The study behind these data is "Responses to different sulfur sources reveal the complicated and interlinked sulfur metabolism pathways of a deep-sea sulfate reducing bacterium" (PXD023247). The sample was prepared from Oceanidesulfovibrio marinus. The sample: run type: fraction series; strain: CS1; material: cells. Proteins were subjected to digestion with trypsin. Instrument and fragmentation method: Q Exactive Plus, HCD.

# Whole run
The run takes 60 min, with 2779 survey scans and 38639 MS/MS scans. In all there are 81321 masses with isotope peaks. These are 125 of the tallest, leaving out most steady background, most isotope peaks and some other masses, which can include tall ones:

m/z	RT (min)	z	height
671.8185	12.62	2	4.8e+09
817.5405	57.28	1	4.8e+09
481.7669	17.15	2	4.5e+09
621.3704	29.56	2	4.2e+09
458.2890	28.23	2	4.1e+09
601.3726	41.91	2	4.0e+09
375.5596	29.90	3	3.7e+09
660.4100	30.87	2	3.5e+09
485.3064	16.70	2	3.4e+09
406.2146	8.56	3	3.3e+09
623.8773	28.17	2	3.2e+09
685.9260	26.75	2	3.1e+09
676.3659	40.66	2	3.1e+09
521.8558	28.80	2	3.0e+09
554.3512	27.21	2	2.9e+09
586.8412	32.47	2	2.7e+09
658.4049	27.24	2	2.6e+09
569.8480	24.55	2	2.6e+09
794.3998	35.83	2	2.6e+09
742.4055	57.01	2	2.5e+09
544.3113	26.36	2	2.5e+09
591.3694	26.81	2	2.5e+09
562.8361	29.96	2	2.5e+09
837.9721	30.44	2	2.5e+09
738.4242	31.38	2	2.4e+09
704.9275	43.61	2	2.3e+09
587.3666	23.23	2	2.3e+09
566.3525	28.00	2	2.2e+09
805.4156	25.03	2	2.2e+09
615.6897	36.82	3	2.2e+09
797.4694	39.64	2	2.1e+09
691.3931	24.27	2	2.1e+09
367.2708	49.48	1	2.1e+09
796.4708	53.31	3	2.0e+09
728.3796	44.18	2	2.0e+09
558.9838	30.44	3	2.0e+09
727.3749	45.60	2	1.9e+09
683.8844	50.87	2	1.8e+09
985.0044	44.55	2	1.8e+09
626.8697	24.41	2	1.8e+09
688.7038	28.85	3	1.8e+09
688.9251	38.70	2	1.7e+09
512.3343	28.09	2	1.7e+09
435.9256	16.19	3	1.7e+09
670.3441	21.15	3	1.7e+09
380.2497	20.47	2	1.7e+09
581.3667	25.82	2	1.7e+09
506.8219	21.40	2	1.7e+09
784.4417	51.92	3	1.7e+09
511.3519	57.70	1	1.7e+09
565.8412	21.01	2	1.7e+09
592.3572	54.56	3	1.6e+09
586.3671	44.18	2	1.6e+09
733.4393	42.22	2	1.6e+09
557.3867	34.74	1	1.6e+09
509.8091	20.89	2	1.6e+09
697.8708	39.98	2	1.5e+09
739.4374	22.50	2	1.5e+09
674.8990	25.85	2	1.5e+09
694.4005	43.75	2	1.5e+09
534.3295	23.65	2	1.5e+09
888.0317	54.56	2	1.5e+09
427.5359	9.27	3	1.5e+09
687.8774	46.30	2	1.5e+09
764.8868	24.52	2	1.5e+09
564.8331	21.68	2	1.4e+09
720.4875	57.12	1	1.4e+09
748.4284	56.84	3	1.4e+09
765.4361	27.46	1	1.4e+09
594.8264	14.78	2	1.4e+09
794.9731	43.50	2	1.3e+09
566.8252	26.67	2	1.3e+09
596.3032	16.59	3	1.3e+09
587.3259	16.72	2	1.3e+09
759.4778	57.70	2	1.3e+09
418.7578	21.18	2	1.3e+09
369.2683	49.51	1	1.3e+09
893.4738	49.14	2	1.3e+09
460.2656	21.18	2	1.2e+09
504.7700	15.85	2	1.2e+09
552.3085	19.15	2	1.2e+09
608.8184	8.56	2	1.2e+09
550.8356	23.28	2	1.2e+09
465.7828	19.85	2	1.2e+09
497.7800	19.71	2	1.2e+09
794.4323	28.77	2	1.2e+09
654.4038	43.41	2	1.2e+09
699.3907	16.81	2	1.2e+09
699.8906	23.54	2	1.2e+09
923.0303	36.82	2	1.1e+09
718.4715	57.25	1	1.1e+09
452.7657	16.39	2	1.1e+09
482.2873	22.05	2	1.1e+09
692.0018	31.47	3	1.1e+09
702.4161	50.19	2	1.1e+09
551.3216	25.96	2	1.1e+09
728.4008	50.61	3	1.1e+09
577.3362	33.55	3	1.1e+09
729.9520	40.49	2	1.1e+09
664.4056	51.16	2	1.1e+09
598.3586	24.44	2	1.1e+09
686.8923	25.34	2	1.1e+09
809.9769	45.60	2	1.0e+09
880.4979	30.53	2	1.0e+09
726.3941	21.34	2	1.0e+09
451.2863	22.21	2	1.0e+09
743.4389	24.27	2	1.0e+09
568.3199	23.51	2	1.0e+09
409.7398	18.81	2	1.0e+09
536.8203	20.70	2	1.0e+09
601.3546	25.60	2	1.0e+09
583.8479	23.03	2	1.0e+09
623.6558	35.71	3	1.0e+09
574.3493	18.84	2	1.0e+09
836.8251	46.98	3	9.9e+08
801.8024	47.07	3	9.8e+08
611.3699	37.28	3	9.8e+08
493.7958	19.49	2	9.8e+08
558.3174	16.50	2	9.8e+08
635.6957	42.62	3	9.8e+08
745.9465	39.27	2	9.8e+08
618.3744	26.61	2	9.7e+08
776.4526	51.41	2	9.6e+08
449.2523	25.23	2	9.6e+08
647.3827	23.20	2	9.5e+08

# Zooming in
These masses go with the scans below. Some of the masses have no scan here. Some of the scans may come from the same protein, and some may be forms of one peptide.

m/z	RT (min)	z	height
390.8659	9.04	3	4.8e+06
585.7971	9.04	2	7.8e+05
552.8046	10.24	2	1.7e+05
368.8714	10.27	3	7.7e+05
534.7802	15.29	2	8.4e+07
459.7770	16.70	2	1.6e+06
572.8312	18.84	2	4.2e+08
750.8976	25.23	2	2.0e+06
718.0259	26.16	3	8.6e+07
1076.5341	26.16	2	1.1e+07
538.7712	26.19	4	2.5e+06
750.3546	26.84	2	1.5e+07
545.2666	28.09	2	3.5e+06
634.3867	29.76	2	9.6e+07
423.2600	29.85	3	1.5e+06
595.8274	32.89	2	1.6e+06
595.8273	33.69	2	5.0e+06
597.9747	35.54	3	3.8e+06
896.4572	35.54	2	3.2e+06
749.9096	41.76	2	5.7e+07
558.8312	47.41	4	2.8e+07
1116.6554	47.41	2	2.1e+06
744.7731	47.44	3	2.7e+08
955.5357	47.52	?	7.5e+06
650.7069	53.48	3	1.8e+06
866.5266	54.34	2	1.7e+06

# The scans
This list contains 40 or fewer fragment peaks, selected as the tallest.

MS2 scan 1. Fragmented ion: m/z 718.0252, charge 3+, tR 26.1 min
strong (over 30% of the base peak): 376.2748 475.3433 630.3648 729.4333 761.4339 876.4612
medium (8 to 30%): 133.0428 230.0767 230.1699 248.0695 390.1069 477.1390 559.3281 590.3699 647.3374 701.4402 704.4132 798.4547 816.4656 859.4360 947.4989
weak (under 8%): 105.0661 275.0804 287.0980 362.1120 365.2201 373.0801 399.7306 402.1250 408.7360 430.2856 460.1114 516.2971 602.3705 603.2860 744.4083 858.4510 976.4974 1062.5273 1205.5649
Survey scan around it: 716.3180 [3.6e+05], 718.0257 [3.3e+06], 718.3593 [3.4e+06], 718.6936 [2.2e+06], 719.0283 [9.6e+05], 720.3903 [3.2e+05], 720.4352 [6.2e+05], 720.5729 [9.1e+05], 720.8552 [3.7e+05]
Assignments: 376.27 [y1+]; 475.34 [y2+]; 590.37 [y3+]; 704.41 [y4+]; 761.43 [y5+]; 876.46 [y6+]; 947.50 [y7+]; 1062.53 [y8+]; 430.29 [b2+]; 559.33 [b3+]; 630.36 [b4+]; 729.43 [b5+]; 816.47 [b6+]; 976.50 [b7+]; 1205.56 [b9+]; 744.41 [y5-NH3+]; 858.45 [y6-H2O+]; 859.44 [y6-NH3+]; 798.45 [b6-H2O+]; 602.37 [a4+]; 701.44 [a5+]; 230.08 [internal ND]; 248.07 [internal SC[Carbamidomethyl]]; 275.08 [internal C[Carbamidomethyl]N]; 287.10 [internal DGN]; 362.11 [internal SC[Carbamidomethyl]N]; 390.11 [internal C[Carbamidomethyl]ND]; 402.13 [internal DGND]; 477.14 [internal SC[Carbamidomethyl]ND]; 133.04 [Imm-C(cam)]; 230.17 [whole tag]
Putative IDs:
- [TMT6plex]-SLEAVSC[Carbamidomethyl]NDADGNDVK[TMT6plex] [99%]
Source protein: Helix-turn-helix transcriptional regulator (E8L03_05965, A0ABX6NEA5)

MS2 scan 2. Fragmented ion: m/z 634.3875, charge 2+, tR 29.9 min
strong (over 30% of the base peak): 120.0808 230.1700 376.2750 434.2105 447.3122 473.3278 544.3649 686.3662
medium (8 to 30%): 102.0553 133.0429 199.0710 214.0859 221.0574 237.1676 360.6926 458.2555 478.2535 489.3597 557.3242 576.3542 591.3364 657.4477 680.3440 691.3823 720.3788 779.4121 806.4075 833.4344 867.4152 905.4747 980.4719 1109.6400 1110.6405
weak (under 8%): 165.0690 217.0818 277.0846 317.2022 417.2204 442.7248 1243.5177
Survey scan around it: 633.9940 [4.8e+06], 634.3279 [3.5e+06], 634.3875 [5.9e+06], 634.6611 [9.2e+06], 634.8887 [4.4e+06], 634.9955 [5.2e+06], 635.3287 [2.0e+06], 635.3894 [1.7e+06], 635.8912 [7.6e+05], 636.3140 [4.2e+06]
Assignments: 376.28 [y1+]; 489.36 [y2+]; 317.20 [b1+]; 680.34 [b4+]; 779.41 [b5+]; 102.06 [Imm-E]; 230.17 [whole tag]
Putative IDs:
- [TMT6plex]-SYAEVIK[TMT6plex] [90%]
Source protein: Helix-turn-helix transcriptional regulator (E8L03_05965, A0ABX6NEA5)
Looks chimeric with: [TMT6plex]-TM[Oxidation]LEM[Oxidation]C[Carbamidomethyl]SEIAPK[TMT6plex] (3+, m/z 633.99): 473.33 [y2+]; 478.25 [b2+]; 544.36 [y3+]; 591.34 [b3+]; 657.45 [y4+]; 720.38 [b4+]; 867.42 [b5+]; 1243.52 [b8+]

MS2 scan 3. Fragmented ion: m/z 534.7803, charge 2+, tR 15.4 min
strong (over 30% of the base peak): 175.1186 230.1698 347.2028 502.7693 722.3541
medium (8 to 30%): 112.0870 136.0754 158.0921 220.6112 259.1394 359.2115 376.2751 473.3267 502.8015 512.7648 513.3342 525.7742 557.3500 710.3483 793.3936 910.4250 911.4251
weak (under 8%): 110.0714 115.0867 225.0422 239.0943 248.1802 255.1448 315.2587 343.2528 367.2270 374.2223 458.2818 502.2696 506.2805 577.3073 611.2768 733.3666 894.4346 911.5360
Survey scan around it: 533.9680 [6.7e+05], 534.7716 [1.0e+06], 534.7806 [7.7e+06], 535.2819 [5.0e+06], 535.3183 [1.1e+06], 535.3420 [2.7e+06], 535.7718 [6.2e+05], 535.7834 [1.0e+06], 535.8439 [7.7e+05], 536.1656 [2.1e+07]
Assignments: 175.12 [y1+]; 347.20 [y3+]; 710.35 [y6+]; 359.21 [b1+]; 506.28 [b2+]; 722.35 [b4+]; 793.39 [b5+]; 894.43 [b6+]; 158.09 [y1-NH3+]; 259.14 [y2-NH3+]; 525.77 [prec-H2O++]; 112.09 [Imm-R-NH3]; 230.17 [whole tag]
Putative IDs:
- [TMT6plex]-EFTDATR [50%]
- none of these [50%]
Source protein: Pyridoxal phosphate-dependent aminotransferase (DQK91_08475, A0A6P1ZIV0), if the peptide is right

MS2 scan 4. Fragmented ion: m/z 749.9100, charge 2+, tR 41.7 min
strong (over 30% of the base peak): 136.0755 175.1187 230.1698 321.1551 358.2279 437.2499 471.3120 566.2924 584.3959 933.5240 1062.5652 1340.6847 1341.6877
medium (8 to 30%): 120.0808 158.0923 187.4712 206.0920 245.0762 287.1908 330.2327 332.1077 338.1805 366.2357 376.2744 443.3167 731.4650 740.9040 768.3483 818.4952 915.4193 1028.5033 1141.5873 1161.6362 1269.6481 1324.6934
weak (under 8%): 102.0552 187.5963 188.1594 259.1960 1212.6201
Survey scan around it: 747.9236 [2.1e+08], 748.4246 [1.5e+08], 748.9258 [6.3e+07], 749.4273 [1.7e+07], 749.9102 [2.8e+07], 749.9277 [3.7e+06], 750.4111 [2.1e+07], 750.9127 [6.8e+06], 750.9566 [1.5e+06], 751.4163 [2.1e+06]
Assignments: 175.12 [y1+]; 338.18 [y2+]; 437.25 [y3+]; 566.29 [y4+]; 768.35 [y6+]; 915.42 [y7+]; 1028.50 [y8+]; 1141.59 [y9+]; 1212.62 [y10+]; 287.19 [b1+]; 358.23 [b2+]; 471.31 [b3+]; 584.40 [b4+]; 731.47 [b5+]; 818.50 [b6+]; 933.52 [b7+]; 1062.57 [b8+]; 1161.64 [b9+]; 1324.69 [b10+]; 158.09 [y1-NH3+]; 321.16 [y2-NH3+]; 259.20 [a1+]; 330.23 [a2+]; 443.32 [a3+]; 740.90 [prec-H2O++]; 245.08 [internal DE]; 332.11 [internal SDE]; 102.06 [Imm-E]; 120.08 [Imm-F]; 136.08 [Imm-Y]; 230.17 [whole tag]
Putative IDs:
- [TMT6plex]-GAILFSDEVYR [99%]
Source protein: Pyridoxal phosphate-dependent aminotransferase (DQK91_08475, A0A6P1ZIV0)

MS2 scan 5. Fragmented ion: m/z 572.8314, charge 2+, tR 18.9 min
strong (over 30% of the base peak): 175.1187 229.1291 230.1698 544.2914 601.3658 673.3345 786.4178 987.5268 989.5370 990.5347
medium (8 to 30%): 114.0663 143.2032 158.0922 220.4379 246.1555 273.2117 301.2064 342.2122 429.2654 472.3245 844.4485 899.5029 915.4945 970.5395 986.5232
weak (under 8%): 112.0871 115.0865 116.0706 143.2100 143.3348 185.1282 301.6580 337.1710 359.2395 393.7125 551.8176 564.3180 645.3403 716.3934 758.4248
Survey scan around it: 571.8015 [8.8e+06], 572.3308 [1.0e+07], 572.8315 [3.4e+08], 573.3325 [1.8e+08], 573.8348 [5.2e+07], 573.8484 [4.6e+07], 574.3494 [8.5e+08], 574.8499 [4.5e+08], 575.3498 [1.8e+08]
Assignments: 175.12 [y1+]; 246.16 [y2+]; 359.24 [y3+]; 472.32 [y4+]; 601.37 [y5+]; 716.39 [y6+]; 844.45 [y7+]; 301.21 [b1+]; 429.27 [b2+]; 544.29 [b3+]; 673.33 [b4+]; 786.42 [b5+]; 899.50 [b6+]; 970.54 [b7+]; 158.09 [y1-NH3+]; 229.13 [y2-NH3+]; 342.21 [y3-NH3+]; 273.21 [a1+]; 645.34 [a4+]; 758.42 [a5+]; 564.32 [prec-NH3++]; 185.13 [internal IA]; 112.09 [Imm-R-NH3]; 230.17 [whole tag]
Putative IDs:
- [TMT6plex]-AQDEIIAR [99%]
Source protein: Alpha-hydroxy-acid oxidizing protein (E8L03_10940, A0ABX6NFN7)

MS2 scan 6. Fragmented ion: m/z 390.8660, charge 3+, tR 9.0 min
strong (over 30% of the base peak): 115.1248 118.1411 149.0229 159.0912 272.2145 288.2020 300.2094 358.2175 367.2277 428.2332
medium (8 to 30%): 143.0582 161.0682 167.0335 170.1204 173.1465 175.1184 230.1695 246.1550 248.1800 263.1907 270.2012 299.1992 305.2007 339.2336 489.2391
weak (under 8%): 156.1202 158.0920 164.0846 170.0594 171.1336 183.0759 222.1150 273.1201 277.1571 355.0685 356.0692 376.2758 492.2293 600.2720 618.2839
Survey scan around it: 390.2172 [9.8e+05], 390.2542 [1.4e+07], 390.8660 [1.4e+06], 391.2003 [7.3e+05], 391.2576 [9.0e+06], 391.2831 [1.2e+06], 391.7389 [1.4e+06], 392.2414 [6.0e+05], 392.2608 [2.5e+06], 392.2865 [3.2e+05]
Assignments: 175.12 [y1+]; 246.16 [y2+]; 489.24 [y4+]; 618.28 [y5+]; 367.23 [b1+]; 277.16 [b2++]; 158.09 [y1-NH3+]; 600.27 [y5-H2O+]; 339.23 [a1+]; 159.09 [Imm-W]; 230.17 [whole tag]
Putative IDs:
- [TMT6plex]-HWENEAR [99%]
Source protein: Uncharacterized protein (E8L03_12425, A0ABX6NGD2)

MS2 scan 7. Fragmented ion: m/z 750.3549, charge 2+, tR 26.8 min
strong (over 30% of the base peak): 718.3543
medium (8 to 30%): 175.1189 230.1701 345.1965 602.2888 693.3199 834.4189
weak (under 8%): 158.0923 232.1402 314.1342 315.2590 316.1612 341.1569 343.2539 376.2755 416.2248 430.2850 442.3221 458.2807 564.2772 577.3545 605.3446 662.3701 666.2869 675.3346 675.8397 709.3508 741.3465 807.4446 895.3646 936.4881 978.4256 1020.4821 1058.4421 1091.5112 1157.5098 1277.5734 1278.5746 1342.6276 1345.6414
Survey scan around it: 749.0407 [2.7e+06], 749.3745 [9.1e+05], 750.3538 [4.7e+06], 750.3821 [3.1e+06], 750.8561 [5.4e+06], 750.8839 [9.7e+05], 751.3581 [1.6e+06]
Assignments: 175.12 [y1+]; 232.14 [y2+]; 666.29 [y6+]; 895.36 [y9+]; 345.20 [b1+]; 458.28 [b2+]; 605.34 [b3+]; 662.37 [b4+]; 834.42 [b6+]; 1020.48 [b8+]; 158.09 [y1-NH3+]; 316.16 [y3-NH3+]; 416.22 [y4-CH4SO+]; 602.29 [y6-CH4SO+]; 978.43 [y10-CH4SO+]; 1091.51 [y11-CH4SO+]; 430.29 [a2+]; 577.35 [a3+]; 718.35 [prec-CH4SO++]; 741.35 [prec-H2O++]; 230.17 [whole tag]
Putative IDs:
- [TMT6plex]-DLFGGDGEM[Oxidation]TGR [99%]
Source protein: Helix-turn-helix transcriptional regulator (E8L03_05965, A0ABX6NEA5)
Looks chimeric with: [TMT6plex]-IVYSDEPYER (2+, m/z 750.38): 442.32 [b2+]; 564.28 [y4+]; 693.32 [y5+]; 807.44 [b5+]; 936.49 [b6+]; 1058.44 [y8+]; 1157.51 [y9+]

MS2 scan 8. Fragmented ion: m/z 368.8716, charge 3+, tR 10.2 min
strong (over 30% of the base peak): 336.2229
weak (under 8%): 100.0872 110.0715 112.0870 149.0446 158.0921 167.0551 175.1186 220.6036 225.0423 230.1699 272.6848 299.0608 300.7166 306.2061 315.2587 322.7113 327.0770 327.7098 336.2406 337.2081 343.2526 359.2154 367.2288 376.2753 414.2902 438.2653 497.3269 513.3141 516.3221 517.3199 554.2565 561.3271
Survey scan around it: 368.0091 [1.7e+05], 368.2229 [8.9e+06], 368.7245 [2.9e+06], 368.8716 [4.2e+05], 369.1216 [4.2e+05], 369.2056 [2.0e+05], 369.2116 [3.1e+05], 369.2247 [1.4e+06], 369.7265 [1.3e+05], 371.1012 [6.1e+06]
Assignments: 175.12 [y1+]; 554.26 [y4+]; 367.23 [b1+]; 438.27 [b2+]; 158.09 [y1-NH3+]; 110.07 [Imm-H]; 112.09 [Imm-R-NH3]; 230.17 [whole tag]
Putative IDs:
- [TMT6plex]-HALSEYR [90%]
Source protein: Dephospho-CoA kinase (coaE, A0ABX6NB21)

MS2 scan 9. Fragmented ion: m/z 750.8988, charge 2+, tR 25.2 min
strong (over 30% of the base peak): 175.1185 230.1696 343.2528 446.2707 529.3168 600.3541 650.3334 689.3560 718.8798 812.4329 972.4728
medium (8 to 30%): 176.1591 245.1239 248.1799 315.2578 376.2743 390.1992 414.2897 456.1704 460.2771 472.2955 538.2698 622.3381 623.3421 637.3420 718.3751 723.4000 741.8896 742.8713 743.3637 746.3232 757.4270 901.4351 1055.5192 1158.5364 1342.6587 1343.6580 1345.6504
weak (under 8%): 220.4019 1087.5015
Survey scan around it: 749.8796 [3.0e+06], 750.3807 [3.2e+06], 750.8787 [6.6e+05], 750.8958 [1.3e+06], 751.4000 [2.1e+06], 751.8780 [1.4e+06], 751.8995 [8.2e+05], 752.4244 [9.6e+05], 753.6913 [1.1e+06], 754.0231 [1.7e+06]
Assignments: 175.12 [y1+]; 446.27 [y4+]; 689.36 [y6+]; 901.44 [y8+]; 972.47 [y9+]; 1087.50 [y10+]; 1158.54 [y11+]; 343.25 [b1+]; 414.29 [b2+]; 529.32 [b3+]; 600.35 [b4+]; 812.43 [b6+]; 1055.52 [b8+]; 245.12 [y2-NH3+]; 315.26 [a1+]; 741.89 [prec-H2O++]; 456.17 [internal PDQD]; 230.17 [whole tag]
Putative IDs:
- [TMT6plex]-LADAPDQDALSR [99%]
Source protein: Dephospho-CoA kinase (coaE, A0ABX6NB21)

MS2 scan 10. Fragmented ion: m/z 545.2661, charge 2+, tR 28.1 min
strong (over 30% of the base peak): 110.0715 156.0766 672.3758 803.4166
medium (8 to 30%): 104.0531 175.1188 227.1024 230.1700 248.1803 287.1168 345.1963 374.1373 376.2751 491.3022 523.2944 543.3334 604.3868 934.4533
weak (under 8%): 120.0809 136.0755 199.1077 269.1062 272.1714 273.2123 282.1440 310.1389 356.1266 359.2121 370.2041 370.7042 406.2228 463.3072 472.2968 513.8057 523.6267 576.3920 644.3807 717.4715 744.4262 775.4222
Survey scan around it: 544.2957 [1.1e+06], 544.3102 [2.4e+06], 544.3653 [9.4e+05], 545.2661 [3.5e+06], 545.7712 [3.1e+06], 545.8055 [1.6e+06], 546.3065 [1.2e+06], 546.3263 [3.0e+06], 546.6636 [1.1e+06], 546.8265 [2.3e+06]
Assignments: 156.08 [y1+]; 287.12 [y2+]; 359.21 [b1+]; 472.30 [b2+]; 543.33 [b3+]; 672.38 [b4+]; 803.42 [b5+]; 934.45 [b6+]; 269.11 [y2-H2O+]; 644.38 [a4+]; 775.42 [a5+]; 104.05 [Imm-M]; 110.07 [Imm-H]; 230.17 [whole tag]
Putative IDs:
- [TMT6plex]-EIAEMMH [99%]
Source protein: Helix-turn-helix transcriptional regulator (E8L03_05965, A0ABX6NEA5)

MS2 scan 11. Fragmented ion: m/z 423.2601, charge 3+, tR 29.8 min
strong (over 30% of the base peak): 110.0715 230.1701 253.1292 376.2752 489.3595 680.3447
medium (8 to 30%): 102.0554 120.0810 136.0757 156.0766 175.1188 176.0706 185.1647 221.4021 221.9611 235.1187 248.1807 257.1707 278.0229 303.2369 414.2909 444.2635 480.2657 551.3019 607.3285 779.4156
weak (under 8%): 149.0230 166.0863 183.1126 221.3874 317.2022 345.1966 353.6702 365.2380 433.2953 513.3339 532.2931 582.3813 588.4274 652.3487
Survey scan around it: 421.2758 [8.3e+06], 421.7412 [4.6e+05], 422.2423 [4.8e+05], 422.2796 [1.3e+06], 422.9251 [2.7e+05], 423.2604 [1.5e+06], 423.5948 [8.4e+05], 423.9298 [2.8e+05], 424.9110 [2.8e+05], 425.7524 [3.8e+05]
The same neutral mass as scan 2, at another charge and at about the same time. The peaks in common include scan 2's b1+, b4+, b5+, y1+ and y2+.
Assignments: 376.28 [y1+]; 489.36 [y2+]; 588.43 [y3+]; 317.20 [b1+]; 480.27 [b2+]; 551.30 [b3+]; 680.34 [b4+]; 779.42 [b5+]; 652.35 [a4+]; 102.06 [Imm-E]; 136.08 [Imm-Y]; 230.17 [whole tag]
Putative IDs:
- [TMT6plex]-SYAEVIK[TMT6plex] [99%]
Source protein: Helix-turn-helix transcriptional regulator (E8L03_05965, A0ABX6NEA5)

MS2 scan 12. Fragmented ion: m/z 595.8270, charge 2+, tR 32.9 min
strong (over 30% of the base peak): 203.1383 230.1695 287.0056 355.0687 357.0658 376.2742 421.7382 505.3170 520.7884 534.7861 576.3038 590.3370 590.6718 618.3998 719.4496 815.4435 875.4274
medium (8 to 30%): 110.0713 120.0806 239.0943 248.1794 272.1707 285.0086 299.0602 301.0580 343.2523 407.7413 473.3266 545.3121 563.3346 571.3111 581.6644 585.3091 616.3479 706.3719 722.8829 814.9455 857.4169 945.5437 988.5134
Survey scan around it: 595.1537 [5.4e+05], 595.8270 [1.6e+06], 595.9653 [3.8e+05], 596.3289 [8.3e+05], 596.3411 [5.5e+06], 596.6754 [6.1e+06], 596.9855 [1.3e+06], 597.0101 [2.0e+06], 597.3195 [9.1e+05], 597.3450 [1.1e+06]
Assignments: 203.14 [y2+]; 545.31 [b3+]; 616.35 [b4+]; 875.43 [b7+]; 988.51 [b8+]; 857.42 [b7-H2O+]; 230.17 [whole tag]
Putative IDs:
- [TMT6plex]-TVDADGSIIA [75%]
- none of these [25%]
Source protein: Alpha-hydroxy-acid oxidizing protein (E8L03_10940, A0ABX6NFN7), if the peptide is right

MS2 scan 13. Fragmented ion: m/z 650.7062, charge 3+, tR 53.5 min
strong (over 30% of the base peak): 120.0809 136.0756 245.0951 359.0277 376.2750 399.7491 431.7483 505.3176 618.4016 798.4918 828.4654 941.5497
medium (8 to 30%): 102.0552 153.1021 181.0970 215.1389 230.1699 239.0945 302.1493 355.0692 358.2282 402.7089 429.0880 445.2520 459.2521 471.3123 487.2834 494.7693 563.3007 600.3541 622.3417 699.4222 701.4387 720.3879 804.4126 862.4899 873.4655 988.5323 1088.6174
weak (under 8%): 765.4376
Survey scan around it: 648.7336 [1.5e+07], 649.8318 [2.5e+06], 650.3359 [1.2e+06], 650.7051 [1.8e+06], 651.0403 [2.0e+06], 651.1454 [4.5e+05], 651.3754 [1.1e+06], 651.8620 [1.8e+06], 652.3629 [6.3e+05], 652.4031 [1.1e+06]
Assignments: 376.28 [y1+]; 505.32 [y2+]; 618.40 [y3+]; 765.44 [y4+]; 862.49 [y5+]; 431.75 [y5++]; 358.23 [b1+]; 471.31 [b2+]; 600.35 [b3+]; 699.42 [b4+]; 828.47 [b5+]; 941.55 [b6+]; 1088.62 [b7+]; 701.44 [y4-CH4SO+]; 798.49 [y5-CH4SO+]; 399.75 [y5-CH4SO++]; 245.10 [internal PM[Oxidation]]; 102.06 [Imm-E]; 120.08 [Imm-F]; 230.17 [whole tag]
Putative IDs:
- [TMT6plex]-QIEVELFPM[Oxidation]LEK[TMT6plex] [99%]
Source protein: Helix-turn-helix transcriptional regulator (E8L03_05965, A0ABX6NEA5)

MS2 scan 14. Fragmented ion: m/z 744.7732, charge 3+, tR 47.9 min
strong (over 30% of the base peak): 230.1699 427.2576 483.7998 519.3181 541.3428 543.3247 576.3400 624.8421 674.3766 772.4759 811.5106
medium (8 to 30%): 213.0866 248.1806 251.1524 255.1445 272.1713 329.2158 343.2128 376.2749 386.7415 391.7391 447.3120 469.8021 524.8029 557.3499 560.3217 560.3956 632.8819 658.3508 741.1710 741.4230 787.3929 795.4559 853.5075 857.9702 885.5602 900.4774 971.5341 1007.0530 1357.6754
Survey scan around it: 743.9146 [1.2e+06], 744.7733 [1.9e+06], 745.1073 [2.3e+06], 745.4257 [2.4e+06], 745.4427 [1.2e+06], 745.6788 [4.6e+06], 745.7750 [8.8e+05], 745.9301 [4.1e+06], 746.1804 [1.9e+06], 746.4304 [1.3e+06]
Assignments: 376.27 [y1+]; 447.31 [y2+]; 560.40 [y3+]; 772.48 [y5+]; 386.74 [y5++]; 885.56 [y6+]; 557.35 [b3+]; 795.46 [b5+]; 524.80 [b8++]; 560.32 [b9++]; 624.84 [b10++]; 674.38 [b11++]; 230.17 [whole tag]
Putative IDs:
- [TMT6plex]-VLDHTPGVAEVLPDIAK[TMT6plex] [99%]
Source protein: Alpha-hydroxy-acid oxidizing protein (E8L03_10940, A0ABX6NFN7)
Looks chimeric with: [TMT6plex]-RDALPALANLK[TMT6plex]PTC[Carbamidomethyl]VLEDATVPR (4+, m/z 745.43): 272.17 [y2+]; 543.32 [y5+]; 658.35 [y6+]; 787.39 [y7+]; 853.51 [b6+]; 900.48 [y8+]; 1357.68 [y12+]

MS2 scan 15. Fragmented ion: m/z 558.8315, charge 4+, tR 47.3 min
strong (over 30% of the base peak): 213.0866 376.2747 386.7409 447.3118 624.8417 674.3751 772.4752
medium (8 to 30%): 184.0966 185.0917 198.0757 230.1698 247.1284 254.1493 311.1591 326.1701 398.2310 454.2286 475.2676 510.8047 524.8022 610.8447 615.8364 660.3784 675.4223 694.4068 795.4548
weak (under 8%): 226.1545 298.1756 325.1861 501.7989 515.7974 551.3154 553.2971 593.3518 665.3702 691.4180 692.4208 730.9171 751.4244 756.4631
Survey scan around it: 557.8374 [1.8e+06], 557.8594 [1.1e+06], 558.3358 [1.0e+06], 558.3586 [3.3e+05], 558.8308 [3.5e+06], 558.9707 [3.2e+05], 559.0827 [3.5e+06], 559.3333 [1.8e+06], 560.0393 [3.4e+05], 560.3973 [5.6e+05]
Same neutral mass as scan 14, at another charge. The peaks in common include that scan's b5+, b8++, b10++, b11++, y1+, y2+, y5+ and y5++.
Assignments: 376.27 [y1+]; 447.31 [y2+]; 675.42 [y4+]; 772.48 [y5+]; 386.74 [y5++]; 694.41 [b4+]; 795.45 [b5+]; 398.23 [b5++]; 475.27 [b7++]; 524.80 [b8++]; 624.84 [b10++]; 674.38 [b11++]; 730.92 [b12++]; 515.80 [b8-H2O++]; 551.32 [b9-H2O++]; 615.84 [b10-H2O++]; 665.37 [b11-H2O++]; 185.09 [internal PD-CO]; 213.09 [internal PD]; 254.15 [internal PGV]; 325.19 [internal PGVA]; 326.17 [internal LPD]; 454.23 [internal PGVAE]; 553.30 [internal PGVAEV]; 230.17 [whole tag]
Putative IDs:
- [TMT6plex]-VLDHTPGVAEVLPDIAK[TMT6plex] [99%]
Source protein: Alpha-hydroxy-acid oxidizing protein (E8L03_10940, A0ABX6NFN7)

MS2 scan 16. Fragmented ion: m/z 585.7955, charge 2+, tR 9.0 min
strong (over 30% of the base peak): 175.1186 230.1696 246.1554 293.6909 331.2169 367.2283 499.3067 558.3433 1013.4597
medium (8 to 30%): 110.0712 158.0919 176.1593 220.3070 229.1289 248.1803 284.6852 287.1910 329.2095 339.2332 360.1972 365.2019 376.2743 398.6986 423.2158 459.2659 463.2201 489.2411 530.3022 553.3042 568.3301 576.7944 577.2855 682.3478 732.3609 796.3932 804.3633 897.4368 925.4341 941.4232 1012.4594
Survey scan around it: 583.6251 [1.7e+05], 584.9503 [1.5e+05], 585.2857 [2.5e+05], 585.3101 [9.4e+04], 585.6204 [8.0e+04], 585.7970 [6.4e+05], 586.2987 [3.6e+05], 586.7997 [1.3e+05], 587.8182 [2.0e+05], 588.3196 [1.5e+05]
Same neutral mass as scan 6, at another charge and at about the same time. The peaks in common include scan 6's b1+, y1+, y2+ and y4+.
Assignments: 175.12 [y1+]; 246.16 [y2+]; 489.24 [y4+]; 804.36 [y6+]; 367.23 [b1+]; 553.30 [b2+]; 682.35 [b3+]; 796.39 [b4+]; 398.70 [b4++]; 925.43 [b5+]; 463.22 [b5++]; 158.09 [y1-NH3+]; 229.13 [y2-NH3+]; 339.23 [a1+]; 897.44 [a5+]; 576.79 [prec-H2O++]; 577.29 [prec-NH3++]; 110.07 [Imm-H]; 230.17 [whole tag]
Putative IDs:
- [TMT6plex]-HWENEAR [99%]
Source protein: Uncharacterized protein (E8L03_12425, A0ABX6NGD2)

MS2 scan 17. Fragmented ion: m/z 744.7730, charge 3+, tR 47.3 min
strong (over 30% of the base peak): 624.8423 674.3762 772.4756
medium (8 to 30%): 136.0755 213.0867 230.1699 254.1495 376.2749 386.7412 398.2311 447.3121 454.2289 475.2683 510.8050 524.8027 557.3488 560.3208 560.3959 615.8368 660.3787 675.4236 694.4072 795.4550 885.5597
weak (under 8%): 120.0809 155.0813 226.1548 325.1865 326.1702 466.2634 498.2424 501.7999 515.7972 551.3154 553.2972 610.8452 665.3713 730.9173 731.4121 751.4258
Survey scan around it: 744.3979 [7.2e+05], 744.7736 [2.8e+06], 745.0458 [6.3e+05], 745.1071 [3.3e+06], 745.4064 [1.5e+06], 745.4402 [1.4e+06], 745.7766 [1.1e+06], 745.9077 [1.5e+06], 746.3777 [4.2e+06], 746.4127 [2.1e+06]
Same neutral mass as scan 15, at another charge and at about the same time. The peaks in common include scan 15's b10++, b11++, b12++, y1+, y2+, y4+, y5+ and y5++.
Assignments: 376.27 [y1+]; 447.31 [y2+]; 560.40 [y3+]; 675.42 [y4+]; 772.48 [y5+]; 386.74 [y5++]; 885.56 [y6+]; 557.35 [b3+]; 694.41 [b4+]; 795.46 [b5+]; 398.23 [b5++]; 475.27 [b7++]; 524.80 [b8++]; 560.32 [b9++]; 624.84 [b10++]; 674.38 [b11++]; 730.92 [b12++]; 466.26 [b7-H2O++]; 515.80 [b8-H2O++]; 551.32 [b9-H2O++]; 615.84 [b10-H2O++]; 665.37 [b11-H2O++]; 155.08 [internal PG]; 213.09 [internal PD]; 254.15 [internal PGV]; 325.19 [internal PGVA]; 326.17 [internal LPD]; 454.23 [internal PGVAE]; 553.30 [internal PGVAEV]; 230.17 [whole tag]
Putative IDs:
- [TMT6plex]-VLDHTPGVAEVLPDIAK[TMT6plex] [99%]
Source protein: Alpha-hydroxy-acid oxidizing protein (E8L03_10940, A0ABX6NFN7)

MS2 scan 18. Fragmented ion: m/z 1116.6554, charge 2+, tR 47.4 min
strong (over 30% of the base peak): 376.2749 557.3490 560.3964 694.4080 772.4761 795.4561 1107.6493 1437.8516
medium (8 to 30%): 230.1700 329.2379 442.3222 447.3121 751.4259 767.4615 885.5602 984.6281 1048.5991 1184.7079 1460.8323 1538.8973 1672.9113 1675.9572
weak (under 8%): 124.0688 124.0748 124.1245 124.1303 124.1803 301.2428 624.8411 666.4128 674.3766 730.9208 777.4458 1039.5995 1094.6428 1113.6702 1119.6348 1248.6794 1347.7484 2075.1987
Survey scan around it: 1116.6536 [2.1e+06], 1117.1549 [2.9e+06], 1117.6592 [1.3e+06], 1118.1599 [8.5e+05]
Same neutral mass as scan 15, at another charge and at about the same time. Shared peaks include scan 15's b4+, b5+, b10++, b11++, b12++, y1+, y2+ and y5+.
Assignments: 376.27 [y1+]; 447.31 [y2+]; 560.40 [y3+]; 772.48 [y5+]; 885.56 [y6+]; 984.63 [y7+]; 1113.67 [y8+]; 1184.71 [y9+]; 1437.85 [y12+]; 1538.90 [y13+]; 1675.96 [y14+]; 329.24 [b1+]; 442.32 [b2+]; 557.35 [b3+]; 694.41 [b4+]; 795.46 [b5+]; 1048.60 [b8+]; 1119.63 [b9+]; 1248.68 [b10+]; 624.84 [b10++]; 1347.75 [b11+]; 674.38 [b11++]; 1460.83 [b12+]; 730.92 [b12++]; 1672.91 [b14+]; 777.45 [b5-H2O+]; 301.24 [a1+]; 666.41 [a4+]; 767.46 [a5+]; 1107.65 [prec-H2O++]; 230.17 [whole tag]
Putative IDs:
- [TMT6plex]-VLDHTPGVAEVLPDIAK[TMT6plex] [99%]
Source protein: Alpha-hydroxy-acid oxidizing protein (E8L03_10940, A0ABX6NFN7)

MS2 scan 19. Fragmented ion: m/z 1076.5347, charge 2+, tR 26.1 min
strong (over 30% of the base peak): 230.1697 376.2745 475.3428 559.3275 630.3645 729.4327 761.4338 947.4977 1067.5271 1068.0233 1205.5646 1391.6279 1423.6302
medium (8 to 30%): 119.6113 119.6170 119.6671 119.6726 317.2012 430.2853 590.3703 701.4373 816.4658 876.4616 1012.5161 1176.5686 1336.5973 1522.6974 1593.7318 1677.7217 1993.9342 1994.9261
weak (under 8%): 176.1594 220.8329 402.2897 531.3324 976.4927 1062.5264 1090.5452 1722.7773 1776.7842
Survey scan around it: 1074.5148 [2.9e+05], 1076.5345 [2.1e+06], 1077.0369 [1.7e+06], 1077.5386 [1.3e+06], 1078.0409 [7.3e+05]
The same neutral mass as scan 1, at another charge and at about the same time. Recurring here: scan 1's b9+, y1+, y2+, y3+, y5+, y6+, y7+ and y8+.
Assignments: 376.27 [y1+]; 475.34 [y2+]; 590.37 [y3+]; 761.43 [y5+]; 876.46 [y6+]; 947.50 [y7+]; 1062.53 [y8+]; 1176.57 [y9+]; 1336.60 [y10+]; 1423.63 [y11+]; 1522.70 [y12+]; 1593.73 [y13+]; 1722.78 [y14+]; 317.20 [b1+]; 430.29 [b2+]; 559.33 [b3+]; 630.36 [b4+]; 729.43 [b5+]; 816.47 [b6+]; 976.49 [b7+]; 1090.55 [b8+]; 1205.56 [b9+]; 1391.63 [b11+]; 1677.72 [b14+]; 1776.78 [b15+]; 402.29 [a2+]; 531.33 [a3+]; 701.44 [a5+]; 1067.53 [prec-H2O++]; 1068.02 [prec-NH3++]; 230.17 [whole tag]
Putative IDs:
- [TMT6plex]-SLEAVSC[Carbamidomethyl]NDADGNDVK[TMT6plex] [99%]
Source protein: Helix-turn-helix transcriptional regulator (E8L03_05965, A0ABX6NEA5)

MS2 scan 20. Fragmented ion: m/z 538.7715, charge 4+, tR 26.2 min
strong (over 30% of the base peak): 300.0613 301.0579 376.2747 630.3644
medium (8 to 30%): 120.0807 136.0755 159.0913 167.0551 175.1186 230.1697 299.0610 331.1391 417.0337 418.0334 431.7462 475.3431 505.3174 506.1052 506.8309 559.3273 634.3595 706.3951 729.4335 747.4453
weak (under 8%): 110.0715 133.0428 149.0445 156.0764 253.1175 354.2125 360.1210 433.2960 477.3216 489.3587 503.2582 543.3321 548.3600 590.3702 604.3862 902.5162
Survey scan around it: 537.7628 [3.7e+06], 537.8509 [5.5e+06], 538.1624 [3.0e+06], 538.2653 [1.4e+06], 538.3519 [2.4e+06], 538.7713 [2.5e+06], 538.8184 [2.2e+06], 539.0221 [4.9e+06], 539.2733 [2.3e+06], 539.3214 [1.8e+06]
The same neutral mass as scan 19, in a different charge state and at about the same time. The peaks in common include that scan's b3+, b4+, b5+, y1+, y2+ and y3+.
Assignments: 376.27 [y1+]; 475.34 [y2+]; 590.37 [y3+]; 559.33 [b3+]; 630.36 [b4+]; 729.43 [b5+]; 133.04 [Imm-C(cam)]; 230.17 [whole tag]
Putative IDs:
- [TMT6plex]-SLEAVSC[Carbamidomethyl]NDADGNDVK[TMT6plex] [90%]
Source protein: Helix-turn-helix transcriptional regulator (E8L03_05965, A0ABX6NEA5)

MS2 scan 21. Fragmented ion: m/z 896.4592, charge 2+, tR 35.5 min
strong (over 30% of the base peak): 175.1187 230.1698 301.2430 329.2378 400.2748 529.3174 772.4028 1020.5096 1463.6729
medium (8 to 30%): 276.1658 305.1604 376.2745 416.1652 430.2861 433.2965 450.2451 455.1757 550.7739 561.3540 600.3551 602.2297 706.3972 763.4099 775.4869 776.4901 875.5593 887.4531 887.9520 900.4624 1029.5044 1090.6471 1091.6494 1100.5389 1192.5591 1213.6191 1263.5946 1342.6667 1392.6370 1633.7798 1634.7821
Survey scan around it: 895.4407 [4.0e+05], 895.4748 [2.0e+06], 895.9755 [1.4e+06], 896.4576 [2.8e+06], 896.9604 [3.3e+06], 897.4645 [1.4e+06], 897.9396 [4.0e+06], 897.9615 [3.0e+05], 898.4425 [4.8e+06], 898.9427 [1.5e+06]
Assignments: 175.12 [y1+]; 450.25 [y3+]; 763.41 [y6+]; 1020.51 [y9+]; 1192.56 [y11+]; 1263.59 [y12+]; 1392.64 [y13+]; 1463.67 [y14+]; 329.24 [b1+]; 400.27 [b2+]; 529.32 [b3+]; 600.36 [b4+]; 772.40 [b6+]; 900.46 [b8+]; 1029.50 [b9+]; 1100.54 [b10+]; 1213.62 [b11+]; 1342.67 [b12+]; 305.16 [y2-NH3+]; 301.24 [a1+]; 887.45 [prec-H2O++]; 230.17 [whole tag]; 887.95 [prec-H2O++ isotope]
Putative IDs:
- [TMT6plex]-VAEAGDGAEALEQFR [99%]
Source protein: Response regulator transcription factor (E8L03_20665, A0ABX6NKH7)

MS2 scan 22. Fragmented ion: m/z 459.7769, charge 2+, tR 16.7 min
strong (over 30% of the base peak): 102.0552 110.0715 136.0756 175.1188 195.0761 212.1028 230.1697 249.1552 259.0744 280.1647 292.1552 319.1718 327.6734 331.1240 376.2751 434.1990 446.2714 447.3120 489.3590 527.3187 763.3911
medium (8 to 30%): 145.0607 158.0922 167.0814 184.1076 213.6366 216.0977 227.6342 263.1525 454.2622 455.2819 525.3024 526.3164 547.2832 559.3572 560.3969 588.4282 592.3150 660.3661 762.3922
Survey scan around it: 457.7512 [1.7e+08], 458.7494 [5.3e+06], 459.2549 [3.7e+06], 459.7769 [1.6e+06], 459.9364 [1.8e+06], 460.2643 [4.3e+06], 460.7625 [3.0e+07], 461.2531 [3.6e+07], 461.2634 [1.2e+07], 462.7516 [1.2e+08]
Assignments: 376.28 [y1+]; 489.36 [y2+]; 588.43 [y3+]; 145.06 [b2+]; 216.10 [b3+]; 331.12 [b4+]; 230.17 [whole tag]
Putative IDs:
- SGADVLK[TMT6plex] [98%]
Source protein: Alpha-hydroxy-acid oxidizing protein (E8L03_10940, A0ABX6NFN7)

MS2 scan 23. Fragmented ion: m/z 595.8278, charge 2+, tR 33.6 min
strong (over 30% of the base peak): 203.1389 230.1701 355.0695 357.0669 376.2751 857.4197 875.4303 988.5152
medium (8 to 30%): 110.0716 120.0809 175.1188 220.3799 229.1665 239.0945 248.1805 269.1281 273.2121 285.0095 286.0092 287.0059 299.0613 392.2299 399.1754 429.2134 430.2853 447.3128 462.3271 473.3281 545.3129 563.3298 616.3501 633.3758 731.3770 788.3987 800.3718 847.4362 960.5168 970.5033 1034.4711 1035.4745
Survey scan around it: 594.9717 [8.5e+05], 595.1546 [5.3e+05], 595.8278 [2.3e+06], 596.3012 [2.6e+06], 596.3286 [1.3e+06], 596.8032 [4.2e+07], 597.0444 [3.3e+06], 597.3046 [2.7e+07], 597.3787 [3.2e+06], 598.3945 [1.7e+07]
Assignments: 203.14 [y2+]; 430.29 [b2+]; 545.31 [b3+]; 616.35 [b4+]; 731.38 [b5+]; 788.40 [b6+]; 875.43 [b7+]; 988.52 [b8+]; 857.42 [b7-H2O+]; 970.50 [b8-H2O+]; 847.44 [a7+]; 960.52 [a8+]; 230.17 [whole tag]
Putative IDs:
- [TMT6plex]-TVDADGSIIA [95%]
Source protein: Alpha-hydroxy-acid oxidizing protein (E8L03_10940, A0ABX6NFN7)

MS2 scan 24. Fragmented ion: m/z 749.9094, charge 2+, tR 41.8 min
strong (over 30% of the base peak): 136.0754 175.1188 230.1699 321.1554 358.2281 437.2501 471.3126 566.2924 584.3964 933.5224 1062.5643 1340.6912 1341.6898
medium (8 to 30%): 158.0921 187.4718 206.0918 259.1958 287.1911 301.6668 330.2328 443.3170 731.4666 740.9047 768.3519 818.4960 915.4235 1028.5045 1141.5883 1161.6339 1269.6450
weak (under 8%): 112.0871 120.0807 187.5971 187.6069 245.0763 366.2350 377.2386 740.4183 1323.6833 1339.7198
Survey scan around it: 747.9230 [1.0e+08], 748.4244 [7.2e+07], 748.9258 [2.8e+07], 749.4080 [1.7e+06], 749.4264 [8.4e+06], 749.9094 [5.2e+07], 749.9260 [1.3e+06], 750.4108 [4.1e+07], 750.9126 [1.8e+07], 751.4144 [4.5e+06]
Same precursor as scan 4 and at about the same time. Recurring here: scan 4's b9+, y1+, y3+, y4+, y6+, y7+, y8+ and y9+.
Assignments: 175.12 [y1+]; 437.25 [y3+]; 566.29 [y4+]; 768.35 [y6+]; 915.42 [y7+]; 1028.50 [y8+]; 1141.59 [y9+]; 287.19 [b1+]; 358.23 [b2+]; 471.31 [b3+]; 584.40 [b4+]; 731.47 [b5+]; 818.50 [b6+]; 933.52 [b7+]; 1062.56 [b8+]; 1161.63 [b9+]; 158.09 [y1-NH3+]; 321.16 [y2-NH3+]; 259.20 [a1+]; 330.23 [a2+]; 443.32 [a3+]; 740.90 [prec-H2O++]; 245.08 [internal DE]; 112.09 [Imm-R-NH3]; 120.08 [Imm-F]; 136.08 [Imm-Y]; 230.17 [whole tag]
Putative IDs:
- [TMT6plex]-GAILFSDEVYR [99%]
Source protein: Pyridoxal phosphate-dependent aminotransferase (DQK91_08475, A0A6P1ZIV0)

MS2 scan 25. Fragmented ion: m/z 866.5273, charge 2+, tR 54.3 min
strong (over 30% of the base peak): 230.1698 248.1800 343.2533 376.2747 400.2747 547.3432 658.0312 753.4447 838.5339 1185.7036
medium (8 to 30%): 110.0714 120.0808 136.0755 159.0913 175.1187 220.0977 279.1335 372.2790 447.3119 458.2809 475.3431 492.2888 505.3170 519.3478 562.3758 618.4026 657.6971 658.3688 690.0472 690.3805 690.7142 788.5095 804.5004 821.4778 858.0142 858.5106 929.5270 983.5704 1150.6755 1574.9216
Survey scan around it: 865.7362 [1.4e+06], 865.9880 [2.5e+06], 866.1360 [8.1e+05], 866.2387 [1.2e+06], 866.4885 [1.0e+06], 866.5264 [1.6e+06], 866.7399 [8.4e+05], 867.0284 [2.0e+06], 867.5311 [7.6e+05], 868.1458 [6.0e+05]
Assignments: 376.27 [y1+]; 475.34 [y2+]; 562.38 [y3+]; 804.50 [y5+]; 1185.70 [y9+]; 400.27 [b2+]; 547.34 [b3+]; 658.37 [y10-NH3++]; 372.28 [a2+]; 519.35 [a3+]; 858.01 [prec-NH3++]; 120.08 [Imm-F]; 230.17 [whole tag]; 858.51 [prec-NH3++ isotope]
Putative IDs:
- [TMT6plex]-GLFPANVLESVK[TMT6plex] [95%]
Source protein: 3-keto-L-gulonate transporter (DQK91_00145, A0A6P1ZNC0)

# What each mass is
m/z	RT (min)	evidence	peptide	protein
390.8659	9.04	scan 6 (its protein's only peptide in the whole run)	[TMT6plex]-HWENEAR	Uncharacterized protein (A0ABX6NGD2) (rests on one peptide)
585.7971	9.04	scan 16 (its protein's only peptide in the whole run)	[TMT6plex]-HWENEAR	Uncharacterized protein (A0ABX6NGD2) (rests on one peptide)
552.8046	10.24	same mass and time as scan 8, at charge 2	[TMT6plex]-HALSEYR	coaE
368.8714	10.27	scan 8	[TMT6plex]-HALSEYR	coaE
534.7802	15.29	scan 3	[TMT6plex]-EFTDATR (uncertain)	Pyridoxal phosphate-dependent aminotransferase (A0A6P1ZIV0), if the peptide is right
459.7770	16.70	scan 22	SGADVLK[TMT6plex]	Alpha-hydroxy-acid oxidizing protein (A0ABX6NFN7)
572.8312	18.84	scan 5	[TMT6plex]-AQDEIIAR	Alpha-hydroxy-acid oxidizing protein (A0ABX6NFN7)
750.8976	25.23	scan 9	[TMT6plex]-LADAPDQDALSR	coaE
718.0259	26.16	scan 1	[TMT6plex]-SLEAVSC[Carbamidomethyl]NDADGNDVK[TMT6plex]	Helix-turn-helix transcriptional regulator (A0ABX6NEA5)
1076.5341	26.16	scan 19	[TMT6plex]-SLEAVSC[Carbamidomethyl]NDADGNDVK[TMT6plex]	Helix-turn-helix transcriptional regulator (A0ABX6NEA5)
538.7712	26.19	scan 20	[TMT6plex]-SLEAVSC[Carbamidomethyl]NDADGNDVK[TMT6plex]	Helix-turn-helix transcriptional regulator (A0ABX6NEA5)
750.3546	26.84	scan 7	[TMT6plex]-DLFGGDGEM[Oxidation]TGR	Helix-turn-helix transcriptional regulator (A0ABX6NEA5)
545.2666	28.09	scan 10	[TMT6plex]-EIAEMMH	Helix-turn-helix transcriptional regulator (A0ABX6NEA5)
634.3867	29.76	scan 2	[TMT6plex]-SYAEVIK[TMT6plex]	Helix-turn-helix transcriptional regulator (A0ABX6NEA5)
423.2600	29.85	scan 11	[TMT6plex]-SYAEVIK[TMT6plex]	Helix-turn-helix transcriptional regulator (A0ABX6NEA5)
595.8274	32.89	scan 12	[TMT6plex]-TVDADGSIIA (uncertain)	Alpha-hydroxy-acid oxidizing protein (A0ABX6NFN7), if the peptide is right
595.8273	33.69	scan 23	[TMT6plex]-TVDADGSIIA	Alpha-hydroxy-acid oxidizing protein (A0ABX6NFN7)
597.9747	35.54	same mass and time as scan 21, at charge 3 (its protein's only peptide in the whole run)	[TMT6plex]-VAEAGDGAEALEQFR	Response regulator transcription factor (A0ABX6NKH7) (rests on one peptide)
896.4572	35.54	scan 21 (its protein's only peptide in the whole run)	[TMT6plex]-VAEAGDGAEALEQFR	Response regulator transcription factor (A0ABX6NKH7) (rests on one peptide)
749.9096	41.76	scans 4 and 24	[TMT6plex]-GAILFSDEVYR	Pyridoxal phosphate-dependent aminotransferase (A0A6P1ZIV0)
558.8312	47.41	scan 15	[TMT6plex]-VLDHTPGVAEVLPDIAK[TMT6plex]	Alpha-hydroxy-acid oxidizing protein (A0ABX6NFN7)
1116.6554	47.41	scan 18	[TMT6plex]-VLDHTPGVAEVLPDIAK[TMT6plex]	Alpha-hydroxy-acid oxidizing protein (A0ABX6NFN7)
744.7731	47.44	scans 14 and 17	[TMT6plex]-VLDHTPGVAEVLPDIAK[TMT6plex]	Alpha-hydroxy-acid oxidizing protein (A0ABX6NFN7)
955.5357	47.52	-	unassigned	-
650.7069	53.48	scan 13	[TMT6plex]-QIEVELFPM[Oxidation]LEK[TMT6plex]	Helix-turn-helix transcriptional regulator (A0ABX6NEA5)
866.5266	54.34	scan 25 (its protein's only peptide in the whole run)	[TMT6plex]-GLFPANVLESVK[TMT6plex]	3-keto-L-gulonate transporter (A0A6P1ZNC0) (rests on one peptide)

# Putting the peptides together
- Scans 1, 2, 7, 10, 11, 13, 19 and 20: 5 peptides of Helix-turn-helix transcriptional regulator (E8L03_05965, A0ABX6NEA5). These scans cover residues 89-100, 127-142, 210-221, 233-239 and 279-285 of its 338 residues.
- Scans 5, 14, 15, 17, 18, 22 and 23: 4 peptides of Alpha-hydroxy-acid oxidizing protein (E8L03_10940, A0ABX6NFN7). These scans cover residues 152-159, 240-256, 272-278 and 328-337 of its 337 residues. Scan 12 may belong here too.
- Scans 8 and 9: 2 peptides of Dephospho-CoA kinase (coaE, A0ABX6NB21). These scans cover residues 37-48 and 227-233 of its 559 residues.